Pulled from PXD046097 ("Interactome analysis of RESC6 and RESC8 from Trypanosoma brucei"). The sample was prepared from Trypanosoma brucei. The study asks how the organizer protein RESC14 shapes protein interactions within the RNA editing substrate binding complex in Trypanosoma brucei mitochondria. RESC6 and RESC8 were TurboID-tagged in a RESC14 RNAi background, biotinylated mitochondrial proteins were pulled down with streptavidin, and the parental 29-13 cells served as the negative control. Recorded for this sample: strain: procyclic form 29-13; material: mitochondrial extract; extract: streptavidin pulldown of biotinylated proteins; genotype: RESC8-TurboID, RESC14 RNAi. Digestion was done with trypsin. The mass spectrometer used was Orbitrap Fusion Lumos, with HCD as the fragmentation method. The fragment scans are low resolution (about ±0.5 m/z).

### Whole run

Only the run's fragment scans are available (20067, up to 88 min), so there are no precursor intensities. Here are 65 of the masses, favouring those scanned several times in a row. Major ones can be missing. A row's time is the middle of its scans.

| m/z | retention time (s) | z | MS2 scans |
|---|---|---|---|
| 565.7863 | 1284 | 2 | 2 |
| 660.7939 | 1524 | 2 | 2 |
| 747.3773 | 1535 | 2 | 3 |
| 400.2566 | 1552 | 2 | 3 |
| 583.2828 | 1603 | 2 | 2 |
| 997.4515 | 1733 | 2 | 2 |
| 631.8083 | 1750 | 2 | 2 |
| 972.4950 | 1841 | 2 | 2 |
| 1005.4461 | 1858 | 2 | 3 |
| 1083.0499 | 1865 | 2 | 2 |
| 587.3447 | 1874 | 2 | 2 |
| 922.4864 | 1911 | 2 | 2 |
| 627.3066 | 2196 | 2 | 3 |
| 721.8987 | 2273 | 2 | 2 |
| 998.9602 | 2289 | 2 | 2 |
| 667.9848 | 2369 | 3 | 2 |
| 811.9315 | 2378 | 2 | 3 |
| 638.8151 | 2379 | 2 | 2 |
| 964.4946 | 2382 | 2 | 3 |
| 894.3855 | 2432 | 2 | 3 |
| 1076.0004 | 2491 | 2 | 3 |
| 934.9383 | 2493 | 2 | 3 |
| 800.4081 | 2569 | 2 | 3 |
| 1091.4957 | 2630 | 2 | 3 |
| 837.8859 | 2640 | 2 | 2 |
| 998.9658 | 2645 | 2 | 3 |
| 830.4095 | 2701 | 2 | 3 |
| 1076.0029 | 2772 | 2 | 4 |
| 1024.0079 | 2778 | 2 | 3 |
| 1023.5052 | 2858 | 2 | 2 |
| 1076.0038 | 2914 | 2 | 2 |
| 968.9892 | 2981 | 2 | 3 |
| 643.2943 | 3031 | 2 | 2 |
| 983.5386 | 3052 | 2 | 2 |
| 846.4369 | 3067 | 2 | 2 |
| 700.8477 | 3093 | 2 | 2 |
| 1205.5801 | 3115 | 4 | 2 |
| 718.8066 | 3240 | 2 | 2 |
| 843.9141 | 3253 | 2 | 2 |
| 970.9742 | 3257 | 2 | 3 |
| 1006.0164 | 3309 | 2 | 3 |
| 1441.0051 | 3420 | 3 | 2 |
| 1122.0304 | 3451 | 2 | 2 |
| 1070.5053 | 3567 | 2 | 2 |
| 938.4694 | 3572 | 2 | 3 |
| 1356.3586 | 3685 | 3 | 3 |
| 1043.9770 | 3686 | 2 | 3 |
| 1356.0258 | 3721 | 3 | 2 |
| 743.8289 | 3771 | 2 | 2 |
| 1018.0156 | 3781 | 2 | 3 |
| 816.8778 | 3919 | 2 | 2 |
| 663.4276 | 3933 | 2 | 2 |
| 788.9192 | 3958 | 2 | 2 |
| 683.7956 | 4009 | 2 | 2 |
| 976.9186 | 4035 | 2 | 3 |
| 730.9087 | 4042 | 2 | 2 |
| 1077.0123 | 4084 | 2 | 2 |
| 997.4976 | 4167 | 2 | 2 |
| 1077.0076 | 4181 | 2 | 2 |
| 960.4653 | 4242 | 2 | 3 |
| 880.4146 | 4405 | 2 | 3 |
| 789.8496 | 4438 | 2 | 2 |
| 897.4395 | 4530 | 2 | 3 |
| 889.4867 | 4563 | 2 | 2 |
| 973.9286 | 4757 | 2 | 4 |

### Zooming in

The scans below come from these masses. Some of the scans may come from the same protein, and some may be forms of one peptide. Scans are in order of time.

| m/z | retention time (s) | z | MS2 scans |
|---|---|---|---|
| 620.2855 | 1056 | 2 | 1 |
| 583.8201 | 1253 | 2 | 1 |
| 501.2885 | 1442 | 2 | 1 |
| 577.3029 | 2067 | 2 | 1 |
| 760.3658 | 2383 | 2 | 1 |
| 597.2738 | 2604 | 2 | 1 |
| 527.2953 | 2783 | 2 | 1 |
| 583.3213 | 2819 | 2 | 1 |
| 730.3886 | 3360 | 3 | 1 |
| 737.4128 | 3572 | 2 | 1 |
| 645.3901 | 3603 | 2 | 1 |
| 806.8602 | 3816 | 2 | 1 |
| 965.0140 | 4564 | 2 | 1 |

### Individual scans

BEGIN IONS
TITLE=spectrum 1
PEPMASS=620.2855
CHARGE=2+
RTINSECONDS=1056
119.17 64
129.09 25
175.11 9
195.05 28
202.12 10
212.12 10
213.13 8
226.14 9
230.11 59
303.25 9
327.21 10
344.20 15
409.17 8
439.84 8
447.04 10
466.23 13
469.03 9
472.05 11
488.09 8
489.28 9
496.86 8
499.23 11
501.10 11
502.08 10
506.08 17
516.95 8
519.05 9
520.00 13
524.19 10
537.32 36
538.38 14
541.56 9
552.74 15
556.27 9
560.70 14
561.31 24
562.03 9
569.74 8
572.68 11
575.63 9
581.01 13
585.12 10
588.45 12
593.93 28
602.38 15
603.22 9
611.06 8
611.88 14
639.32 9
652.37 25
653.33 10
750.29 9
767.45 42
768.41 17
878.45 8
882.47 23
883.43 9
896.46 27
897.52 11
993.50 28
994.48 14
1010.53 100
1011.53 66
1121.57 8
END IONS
Peptide candidates:
  TQNEDDAYRK 0.99
Peaks accounted for: y2+ +RK = 303.25; y3+ +Y = 466.23; y4+ +A = 537.32; y5+ +D = 652.37; y6+ +D = 767.45; y7+ +E = 896.46; y8+ +N = 1010.53; y9++ +Q = 569.74; b2+ +TQ = 230.11; b3+ +N = 344.20; y1-H2O+ = 129.09; y7-H2O+ = 878.45; y8-NH3+ = 993.50; y8-H2O++ = 496.86; y9-NH3+ = 1121.57; b2-H2O+ = 212.12; b3-NH3+ = 327.21; a2+ = 202.12; y4+ isotope = 538.38; y5+ isotope = 653.33; y6+ isotope = 768.41; y7+ isotope = 897.52; y8-NH3+ isotope = 994.48; y8+ isotope = 1011.53

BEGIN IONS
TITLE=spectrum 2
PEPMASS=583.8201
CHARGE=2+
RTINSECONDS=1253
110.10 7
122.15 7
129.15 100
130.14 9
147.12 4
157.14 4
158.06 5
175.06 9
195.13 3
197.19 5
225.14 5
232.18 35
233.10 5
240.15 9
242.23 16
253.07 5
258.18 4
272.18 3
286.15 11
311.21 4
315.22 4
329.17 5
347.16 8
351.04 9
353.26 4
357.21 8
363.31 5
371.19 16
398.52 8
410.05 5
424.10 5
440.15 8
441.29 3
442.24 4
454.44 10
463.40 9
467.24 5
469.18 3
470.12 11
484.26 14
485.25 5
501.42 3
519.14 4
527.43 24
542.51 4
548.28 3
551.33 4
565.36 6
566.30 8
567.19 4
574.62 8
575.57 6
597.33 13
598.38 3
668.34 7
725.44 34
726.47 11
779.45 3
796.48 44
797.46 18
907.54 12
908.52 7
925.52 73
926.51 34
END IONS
Peptide candidates:
  LKEAGALHDGR 0.99
Peaks accounted for: y1+ +R = 175.06; y2+ +G = 232.18; y3+ +D = 347.16; y4+ +H = 484.26; y5+ +L = 597.33; y6+ +A = 668.34; y7+ +G = 725.44; y7++ = 363.31; y8+ +A = 796.48; y9+ +E = 925.52; y9++ = 463.40; y10++ +K = 527.43; b2+ +LK = 242.23; b3+ +E = 371.19; b4+ +A = 442.24; y1-H2O+ = 157.14; y1-NH3+ = 158.06; y3-H2O+ = 329.17; y4-NH3+ = 467.24; y8-NH3+ = 779.45; y9-H2O++ = 454.44; b2-NH3+ = 225.14; b3-H2O+ = 353.26; a9+ or y9-H2O+ = 907.54; immonium H = 110.10; y4+ isotope = 485.25; y5+ isotope = 598.38; y7+ isotope = 726.47; y8+ isotope = 797.46; y9+ isotope = 926.51

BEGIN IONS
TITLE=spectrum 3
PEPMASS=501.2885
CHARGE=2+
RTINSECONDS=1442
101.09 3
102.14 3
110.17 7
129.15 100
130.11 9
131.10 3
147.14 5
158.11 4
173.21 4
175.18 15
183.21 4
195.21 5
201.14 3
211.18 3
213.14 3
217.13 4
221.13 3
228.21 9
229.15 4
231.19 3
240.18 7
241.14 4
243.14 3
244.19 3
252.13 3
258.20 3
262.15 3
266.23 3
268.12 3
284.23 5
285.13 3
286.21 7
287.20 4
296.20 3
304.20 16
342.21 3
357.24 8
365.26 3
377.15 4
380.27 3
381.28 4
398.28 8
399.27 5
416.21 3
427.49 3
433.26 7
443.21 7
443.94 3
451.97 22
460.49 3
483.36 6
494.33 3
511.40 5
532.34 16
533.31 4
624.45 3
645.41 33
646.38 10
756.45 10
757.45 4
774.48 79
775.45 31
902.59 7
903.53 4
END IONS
Peptide candidates:
  VKELVEER 0.99
Peaks accounted for: y1+ +R = 175.18; y2+ +E = 304.20; y3+ +E = 433.26; y4+ +V = 532.34; y5+ +L = 645.41; y6+ +E = 774.48; y7+ +K = 902.59; y7++ = 451.97; b2+ +VK = 228.21; b3+ +E = 357.24; y1-NH3+ = 158.11; y2-H2O+ = 286.21; y3-NH3+ = 416.21; y6-H2O+ = 756.45; b2-NH3+ = 211.18; y4+ isotope = 533.31; y5+ isotope = 646.38; y6+ isotope = 775.45; y7+ isotope = 903.53

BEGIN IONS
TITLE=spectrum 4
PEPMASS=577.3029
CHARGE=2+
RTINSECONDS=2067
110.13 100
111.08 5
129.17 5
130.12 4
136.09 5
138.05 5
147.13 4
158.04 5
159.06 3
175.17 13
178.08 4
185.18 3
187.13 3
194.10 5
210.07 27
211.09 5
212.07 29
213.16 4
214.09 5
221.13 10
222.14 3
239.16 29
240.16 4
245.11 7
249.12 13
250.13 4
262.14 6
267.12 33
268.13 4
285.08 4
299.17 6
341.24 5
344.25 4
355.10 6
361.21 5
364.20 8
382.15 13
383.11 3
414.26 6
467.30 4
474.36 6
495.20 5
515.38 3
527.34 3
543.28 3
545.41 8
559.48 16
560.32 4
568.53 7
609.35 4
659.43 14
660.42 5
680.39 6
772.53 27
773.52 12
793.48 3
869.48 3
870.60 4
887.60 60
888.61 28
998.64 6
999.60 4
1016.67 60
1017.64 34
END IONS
Peptide candidates:
  HEDLNALVSR 0.99
Peaks accounted for: y1+ +R = 175.17; y2+ +S = 262.14; y3+ +V = 361.21; y4+ +L = 474.36; y5+ +A = 545.41; y6+ +N = 659.43; y7+ +L = 772.53; y8+ +D = 887.60; y9+ +E = 1016.67; b2+ +HE = 267.12; b3+ +D = 382.15; b4+ +L = 495.20; b5+ +N = 609.35; b6+ +A = 680.39; b7+ +L = 793.48; y2-NH3+ = 245.11; y3-NH3+ = 344.25; y5-H2O+ = 527.34; y8-H2O+ = 869.48; y8-NH3+ = 870.60; y9-H2O+ = 998.64; b2-H2O+ = 249.12; b3-H2O+ = 364.20; a2+ = 239.16; a4+ = 467.30; b3+ isotope = 383.11; y6+ isotope = 660.42; y7+ isotope = 773.52; y8+ isotope = 888.61; y9+ isotope = 1017.64

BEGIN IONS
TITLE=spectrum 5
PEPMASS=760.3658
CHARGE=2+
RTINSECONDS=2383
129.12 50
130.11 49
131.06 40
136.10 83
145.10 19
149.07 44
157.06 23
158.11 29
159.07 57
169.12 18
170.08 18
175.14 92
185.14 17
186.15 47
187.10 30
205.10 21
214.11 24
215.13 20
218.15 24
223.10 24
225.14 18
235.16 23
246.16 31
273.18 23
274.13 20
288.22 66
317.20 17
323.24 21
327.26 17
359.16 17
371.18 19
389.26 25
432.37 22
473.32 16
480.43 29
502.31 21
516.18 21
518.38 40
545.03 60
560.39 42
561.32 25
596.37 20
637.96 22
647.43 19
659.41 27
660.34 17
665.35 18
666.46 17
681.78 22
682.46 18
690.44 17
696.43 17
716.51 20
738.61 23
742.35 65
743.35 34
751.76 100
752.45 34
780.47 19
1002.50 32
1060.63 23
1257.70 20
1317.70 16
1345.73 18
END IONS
Peptide candidates:
  NMADELRGDETLR 0.99
Peaks accounted for: y1+ +R = 175.14; y2+ +L = 288.22; y3+ +T = 389.26; y4+ +E = 518.38; y6+ +GD = 690.44; y8++ +LR = 480.43; y9++ +E = 545.03; y11++ +AD = 637.96; b2+ +NM = 246.16; b3+ +A = 317.20; b9+ = 1002.50; b12+ +ETL = 1345.73; y1-NH3+ = 158.11; y11-NH3+ = 1257.70; a2+ = 218.15; a12+ = 1317.70; precursor-H2O++ = 751.76

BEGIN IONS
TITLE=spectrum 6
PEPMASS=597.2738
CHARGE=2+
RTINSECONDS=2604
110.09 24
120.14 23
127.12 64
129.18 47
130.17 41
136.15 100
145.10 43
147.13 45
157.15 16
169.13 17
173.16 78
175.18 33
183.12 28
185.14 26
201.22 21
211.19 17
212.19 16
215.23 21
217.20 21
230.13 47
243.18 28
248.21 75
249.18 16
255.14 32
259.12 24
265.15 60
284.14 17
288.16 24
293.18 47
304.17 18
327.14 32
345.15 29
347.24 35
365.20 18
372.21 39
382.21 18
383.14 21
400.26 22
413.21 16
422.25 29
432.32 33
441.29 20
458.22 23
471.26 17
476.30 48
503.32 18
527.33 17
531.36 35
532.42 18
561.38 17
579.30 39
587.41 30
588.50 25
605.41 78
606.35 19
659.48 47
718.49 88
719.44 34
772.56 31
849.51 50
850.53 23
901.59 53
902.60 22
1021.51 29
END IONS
Peptide candidates:
  GDGDMLEEVTK 0.99
Peaks accounted for: y1+ +K = 147.13; y2+ +T = 248.21; y3+ +V = 347.24; y4+ +E = 476.30; y5+ +E = 605.41; y6+ +L = 718.49; y7+ +M = 849.51; y9+ +GD = 1021.51; b2+ +GD = 173.16; b3+ +G = 230.13; b4+ +D = 345.15; y1-H2O+ = 129.18; b4-H2O+ = 327.14; b5-H2O+ = 458.22; a2+ = 145.10; y5+ isotope = 606.35; y6+ isotope = 719.44; y7+ isotope = 850.53

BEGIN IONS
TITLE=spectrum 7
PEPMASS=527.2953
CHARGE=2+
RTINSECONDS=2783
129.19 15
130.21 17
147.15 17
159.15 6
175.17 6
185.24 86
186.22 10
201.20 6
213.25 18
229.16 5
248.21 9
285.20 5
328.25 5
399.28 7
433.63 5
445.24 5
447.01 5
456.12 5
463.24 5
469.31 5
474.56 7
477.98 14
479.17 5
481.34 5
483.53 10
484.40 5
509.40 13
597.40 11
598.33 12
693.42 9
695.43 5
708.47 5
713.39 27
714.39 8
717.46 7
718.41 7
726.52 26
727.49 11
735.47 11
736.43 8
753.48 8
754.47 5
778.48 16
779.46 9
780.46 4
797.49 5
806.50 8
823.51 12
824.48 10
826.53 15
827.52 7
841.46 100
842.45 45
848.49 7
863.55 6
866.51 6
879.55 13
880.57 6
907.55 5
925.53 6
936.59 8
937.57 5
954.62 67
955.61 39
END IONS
Peptide candidates:
  VLDKYYPR 0.90
Peaks accounted for: y1+ +R = 175.17; y4+ +YYP = 598.33; y5+ +K = 726.52; y6+ +D = 841.46; y7+ +L = 954.62; y7++ = 477.98; b2+ +VL = 213.25; b3+ +D = 328.25; b7+ = 879.55; y5-H2O+ = 708.47; y6-H2O+ = 823.51; y7-H2O+ = 936.59; a2+ = 185.24; y5+ isotope = 727.49; y6+ isotope = 842.45; b7+ isotope = 880.57; y7+ isotope = 955.61

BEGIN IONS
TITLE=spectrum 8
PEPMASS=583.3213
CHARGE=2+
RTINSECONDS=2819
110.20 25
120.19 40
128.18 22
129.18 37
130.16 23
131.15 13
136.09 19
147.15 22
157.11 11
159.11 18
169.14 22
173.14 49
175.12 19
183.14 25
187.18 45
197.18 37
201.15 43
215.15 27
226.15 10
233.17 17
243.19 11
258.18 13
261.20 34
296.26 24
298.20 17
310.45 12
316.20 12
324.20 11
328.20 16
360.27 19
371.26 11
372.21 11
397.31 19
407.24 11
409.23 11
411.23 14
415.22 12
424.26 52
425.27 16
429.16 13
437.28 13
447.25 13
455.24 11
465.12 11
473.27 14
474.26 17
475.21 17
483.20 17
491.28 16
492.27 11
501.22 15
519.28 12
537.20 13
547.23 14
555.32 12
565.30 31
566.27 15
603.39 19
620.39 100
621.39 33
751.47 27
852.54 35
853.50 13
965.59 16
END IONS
Peptide candidates:
  VTITMPVYNK 0.99
Peaks accounted for: y1+ +K = 147.15; y2+ +N = 261.20; y3+ +Y = 424.26; y5+ +PV = 620.39; y6+ +M = 751.47; y7+ +T = 852.54; y8+ +I = 965.59; b2+ +VT = 201.15; b4+ +IT = 415.22; y1-H2O+ = 129.18; y2-H2O+ = 243.19; y3-NH3+ = 407.24; y5-NH3+ = 603.39; b2-H2O+ = 183.14; b3-H2O+ = 296.26; b4-H2O+ = 397.31; a2+ = 173.14; immonium Y = 136.09; y3+ isotope = 425.27; y5+ isotope = 621.39; y7+ isotope = 853.50

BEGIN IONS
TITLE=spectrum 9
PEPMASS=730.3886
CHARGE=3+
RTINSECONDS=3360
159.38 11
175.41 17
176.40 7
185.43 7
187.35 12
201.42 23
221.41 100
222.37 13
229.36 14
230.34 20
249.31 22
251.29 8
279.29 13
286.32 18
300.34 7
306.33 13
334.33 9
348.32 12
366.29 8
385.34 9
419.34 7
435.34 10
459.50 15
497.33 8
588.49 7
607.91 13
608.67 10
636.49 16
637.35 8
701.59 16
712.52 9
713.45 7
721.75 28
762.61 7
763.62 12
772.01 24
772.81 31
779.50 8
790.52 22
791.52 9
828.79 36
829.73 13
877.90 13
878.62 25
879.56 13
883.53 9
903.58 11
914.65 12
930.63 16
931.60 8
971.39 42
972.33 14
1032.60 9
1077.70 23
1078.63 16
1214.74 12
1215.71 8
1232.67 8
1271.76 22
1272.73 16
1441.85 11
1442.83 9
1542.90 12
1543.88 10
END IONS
Peptide candidates:
  TFGEVITGLGHFNDLEGVKR 0.99
Peaks accounted for: y1+ +R = 175.41; y4+ +GVK = 459.50; y4++ = 230.34; y5+ +E = 588.49; y6+ +L = 701.59; y8+ +ND = 930.63; y9+ +F = 1077.70; y10+ +H = 1214.74; y10++ = 607.91; y11+ +G = 1271.76; y11++ = 636.49; y13+ +GL = 1441.85; y13++ = 721.75; y14+ +T = 1542.90; y14++ = 772.01; y15++ +I = 828.79; y18++ +GEV = 971.39; b2+ +TF = 249.31; b3+ +G = 306.33; b4+ +E = 435.34; y2-NH3+ = 286.32; y3-NH3+ = 385.34; y13-H2O++ = 712.52; a2+ = 221.41; y8+ isotope = 931.60; y9+ isotope = 1078.63; y10+ isotope = 1215.71; y11+ isotope = 1272.73; y13+ isotope = 1442.83; y14+ isotope = 1543.88

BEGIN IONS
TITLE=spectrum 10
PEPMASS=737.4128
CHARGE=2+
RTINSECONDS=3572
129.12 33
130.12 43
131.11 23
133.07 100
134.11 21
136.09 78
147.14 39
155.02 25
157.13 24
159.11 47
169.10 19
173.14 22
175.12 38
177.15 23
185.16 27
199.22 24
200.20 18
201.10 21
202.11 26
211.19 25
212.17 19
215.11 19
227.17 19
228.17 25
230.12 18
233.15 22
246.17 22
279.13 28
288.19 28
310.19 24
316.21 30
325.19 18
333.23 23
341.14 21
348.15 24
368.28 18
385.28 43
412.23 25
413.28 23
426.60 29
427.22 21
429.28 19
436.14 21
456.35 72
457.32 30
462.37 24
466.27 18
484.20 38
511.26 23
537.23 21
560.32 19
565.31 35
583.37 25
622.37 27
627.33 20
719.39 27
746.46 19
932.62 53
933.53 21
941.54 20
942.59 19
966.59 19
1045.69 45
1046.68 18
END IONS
Peptide candidates:
  SNNLLGEYVVPLR 0.99
Peaks accounted for: y1+ +R = 175.12; y3+ +PL = 385.28; y4+ +V = 484.20; y5+ +V = 583.37; y6+ +Y = 746.46; y8+ +GE = 932.62; y9+ +L = 1045.69; b2+ +SN = 202.11; b3+ +N = 316.21; b4+ +L = 429.28; y1-H2O+ = 157.13; y3-NH3+ = 368.28; y5-H2O+ = 565.31; b2-NH3+ = 185.16; b4-NH3+ = 412.23; y2+ or a3+ = 288.19; immonium Y = 136.09; y8+ isotope = 933.53; y9+ isotope = 1046.68

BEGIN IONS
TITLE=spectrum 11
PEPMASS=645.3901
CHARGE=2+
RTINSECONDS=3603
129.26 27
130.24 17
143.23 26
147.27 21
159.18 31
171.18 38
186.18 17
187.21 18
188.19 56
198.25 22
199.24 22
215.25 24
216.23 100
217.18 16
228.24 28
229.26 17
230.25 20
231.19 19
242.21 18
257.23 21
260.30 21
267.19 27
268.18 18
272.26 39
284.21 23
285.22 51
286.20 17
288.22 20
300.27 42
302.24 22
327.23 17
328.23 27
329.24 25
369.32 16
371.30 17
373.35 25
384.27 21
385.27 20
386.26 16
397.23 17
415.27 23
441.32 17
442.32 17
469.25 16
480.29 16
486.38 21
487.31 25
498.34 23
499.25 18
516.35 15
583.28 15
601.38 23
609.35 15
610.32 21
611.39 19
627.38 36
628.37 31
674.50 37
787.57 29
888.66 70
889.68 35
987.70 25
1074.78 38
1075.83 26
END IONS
Peptide candidates:
  NTSVTLSTLLLK 0.99
Peaks accounted for: y1+ +K = 147.27; y2+ +L = 260.30; y3+ +L = 373.35; y4+ +L = 486.38; y6+ +ST = 674.50; y7+ +L = 787.57; y8+ +T = 888.66; y9+ +V = 987.70; y10+ +S = 1074.78; b2+ +NT = 216.23; y1-H2O+ = 129.26; y2-H2O+ = 242.21; b3-H2O+ = 285.22; b4-H2O+ = 384.27; a2+ = 188.19; y8+ isotope = 889.68; y10+ isotope = 1075.83

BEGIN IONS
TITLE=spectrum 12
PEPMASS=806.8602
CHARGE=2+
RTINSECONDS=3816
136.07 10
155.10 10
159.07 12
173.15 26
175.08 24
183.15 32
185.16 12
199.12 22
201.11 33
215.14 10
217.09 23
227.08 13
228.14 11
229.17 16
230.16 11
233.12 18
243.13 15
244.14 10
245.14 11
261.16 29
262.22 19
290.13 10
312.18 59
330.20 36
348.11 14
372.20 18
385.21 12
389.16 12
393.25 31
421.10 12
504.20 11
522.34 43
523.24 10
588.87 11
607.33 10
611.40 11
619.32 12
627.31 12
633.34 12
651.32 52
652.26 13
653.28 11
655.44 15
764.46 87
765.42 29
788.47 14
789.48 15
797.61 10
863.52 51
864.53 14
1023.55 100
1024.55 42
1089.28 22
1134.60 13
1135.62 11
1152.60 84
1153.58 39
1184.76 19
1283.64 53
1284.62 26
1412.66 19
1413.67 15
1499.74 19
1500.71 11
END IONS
Peptide candidates:
  LSEMEC[+57.0215]VLEEMSR 0.99
Peaks accounted for: y1+ +R = 175.08; y2+ +S = 262.22; y3+ +M = 393.25; y4+ +E = 522.34; y5+ +E = 651.32; y6+ +L = 764.46; y7+ +V = 863.52; y8+ +C[+57.0215] = 1023.55; y9+ +E = 1152.60; y10+ +M = 1283.64; y11+ +E = 1412.66; y12+ +S = 1499.74; b2+ +LS = 201.11; b3+ +E = 330.20; y2-NH3+ = 245.14; y9-H2O+ = 1134.60; b2-H2O+ = 183.15; b3-H2O+ = 312.18; a2+ = 173.15; y5-H2O+ or y10-H2O++ = 633.34; y4+ isotope = 523.24; y5+ isotope = 652.26; y6+ isotope = 765.42; y7+ isotope = 864.53; y8+ isotope = 1024.55; y9-H2O+ isotope = 1135.62; y9+ isotope = 1153.58; y10+ isotope = 1284.62; y11+ isotope = 1413.67; y12+ isotope = 1500.71

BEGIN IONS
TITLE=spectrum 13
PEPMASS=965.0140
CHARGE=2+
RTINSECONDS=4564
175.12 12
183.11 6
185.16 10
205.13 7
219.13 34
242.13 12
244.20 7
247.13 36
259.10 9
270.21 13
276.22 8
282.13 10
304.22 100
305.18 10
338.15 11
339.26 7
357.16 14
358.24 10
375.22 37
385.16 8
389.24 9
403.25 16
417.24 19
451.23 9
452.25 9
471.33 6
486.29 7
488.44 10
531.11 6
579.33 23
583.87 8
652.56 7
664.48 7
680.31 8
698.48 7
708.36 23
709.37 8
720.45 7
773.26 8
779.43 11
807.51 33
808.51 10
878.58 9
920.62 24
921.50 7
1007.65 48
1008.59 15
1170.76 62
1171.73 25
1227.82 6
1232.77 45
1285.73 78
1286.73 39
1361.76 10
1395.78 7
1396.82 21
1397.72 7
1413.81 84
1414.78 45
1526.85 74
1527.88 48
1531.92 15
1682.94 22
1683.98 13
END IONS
Peptide candidates:
  VFGVLQDYSIVEQLYR 0.99
Peaks accounted for: y1+ +R = 175.12; y2+ +Y = 338.15; y3+ +L = 451.23; y4+ +Q = 579.33; y5+ +E = 708.36; y6+ +V = 807.51; y7+ +I = 920.62; y8+ +S = 1007.65; y9+ +Y = 1170.76; y10+ +D = 1285.73; y11+ +Q = 1413.81; y12+ +L = 1526.85; y14+ +GV = 1682.94; b2+ +VF = 247.13; b3+ +G = 304.22; b4+ +V = 403.25; y11-H2O+ = 1395.78; y11-NH3+ = 1396.82; y11-H2O++ = 698.48; b4-H2O+ = 385.16; a2+ = 219.13; a3+ = 276.22; a4+ = 375.22; a5+ = 488.44; y5+ isotope = 709.37; y6+ isotope = 808.51; y7+ isotope = 921.50; y8+ isotope = 1008.59; y9+ isotope = 1171.73; y10+ isotope = 1286.73; y11-NH3+ isotope = 1397.72; y11+ isotope = 1414.78; y12+ isotope = 1527.88; y14+ isotope = 1683.98

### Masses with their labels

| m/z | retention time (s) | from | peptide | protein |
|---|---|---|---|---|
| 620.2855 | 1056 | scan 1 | TQNEDDAYRK | Small ribosomal subunit protein eS1 (Q38BK6) |
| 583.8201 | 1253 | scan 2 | LKEAGALHDGR | Pentacotripeptide-repeat region of PRORP domain-containing protein (Q38DD7) |
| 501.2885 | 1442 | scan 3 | VKELVEER | Pentacotripeptide-repeat region of PRORP domain-containing protein (Q38DD7) |
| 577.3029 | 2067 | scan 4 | HEDLNALVSR | Pentacotripeptide-repeat region of PRORP domain-containing protein (Q38DD7) |
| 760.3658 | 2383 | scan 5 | NMADELRGDETLR | Pentacotripeptide-repeat region of PRORP domain-containing protein (Q38DD7) |
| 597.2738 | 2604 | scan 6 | GDGDMLEEVTK | Pentacotripeptide-repeat region of PRORP domain-containing protein (Q38DD7) |
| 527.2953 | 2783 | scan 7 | VLDKYYPR | Pentacotripeptide-repeat region of PRORP domain-containing protein (Q38DD7) |
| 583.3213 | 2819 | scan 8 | VTITMPVYNK | Pentacotripeptide-repeat region of PRORP domain-containing protein (Q38DD7) |
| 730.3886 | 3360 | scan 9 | TFGEVITGLGHFNDLEGVKR | Pentacotripeptide-repeat region of PRORP domain-containing protein (Q38DD7) |
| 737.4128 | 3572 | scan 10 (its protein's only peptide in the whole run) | SNNLLGEYVVPLR | Phosphoinositide phospholipase C (Q385H1) (rests on one peptide) |
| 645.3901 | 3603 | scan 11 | NTSVTLSTLLLK | Pentacotripeptide-repeat region of PRORP domain-containing protein (Q38DD7) |
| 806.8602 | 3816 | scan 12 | LSEMEC[+57.0215]VLEEMSR | Pentacotripeptide-repeat region of PRORP domain-containing protein (Q38DD7) |
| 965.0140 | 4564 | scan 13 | VFGVLQDYSIVEQLYR | Pentacotripeptide-repeat region of PRORP domain-containing protein (Q38DD7) |

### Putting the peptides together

- Scans 2, 3, 4, 5, 6, 7, 8, 9, 11, 12 and 13: 11 peptides of Pentacotripeptide-repeat region of PRORP domain-containing protein (Tb09.211.3720, Q38DD7). These scans cover residues 170-182, 265-275, 400-410, 453-460, 487-502, 567-576, 619-638, 683-692, 737-749, 811-818 and 964-975 of its 1022 residues.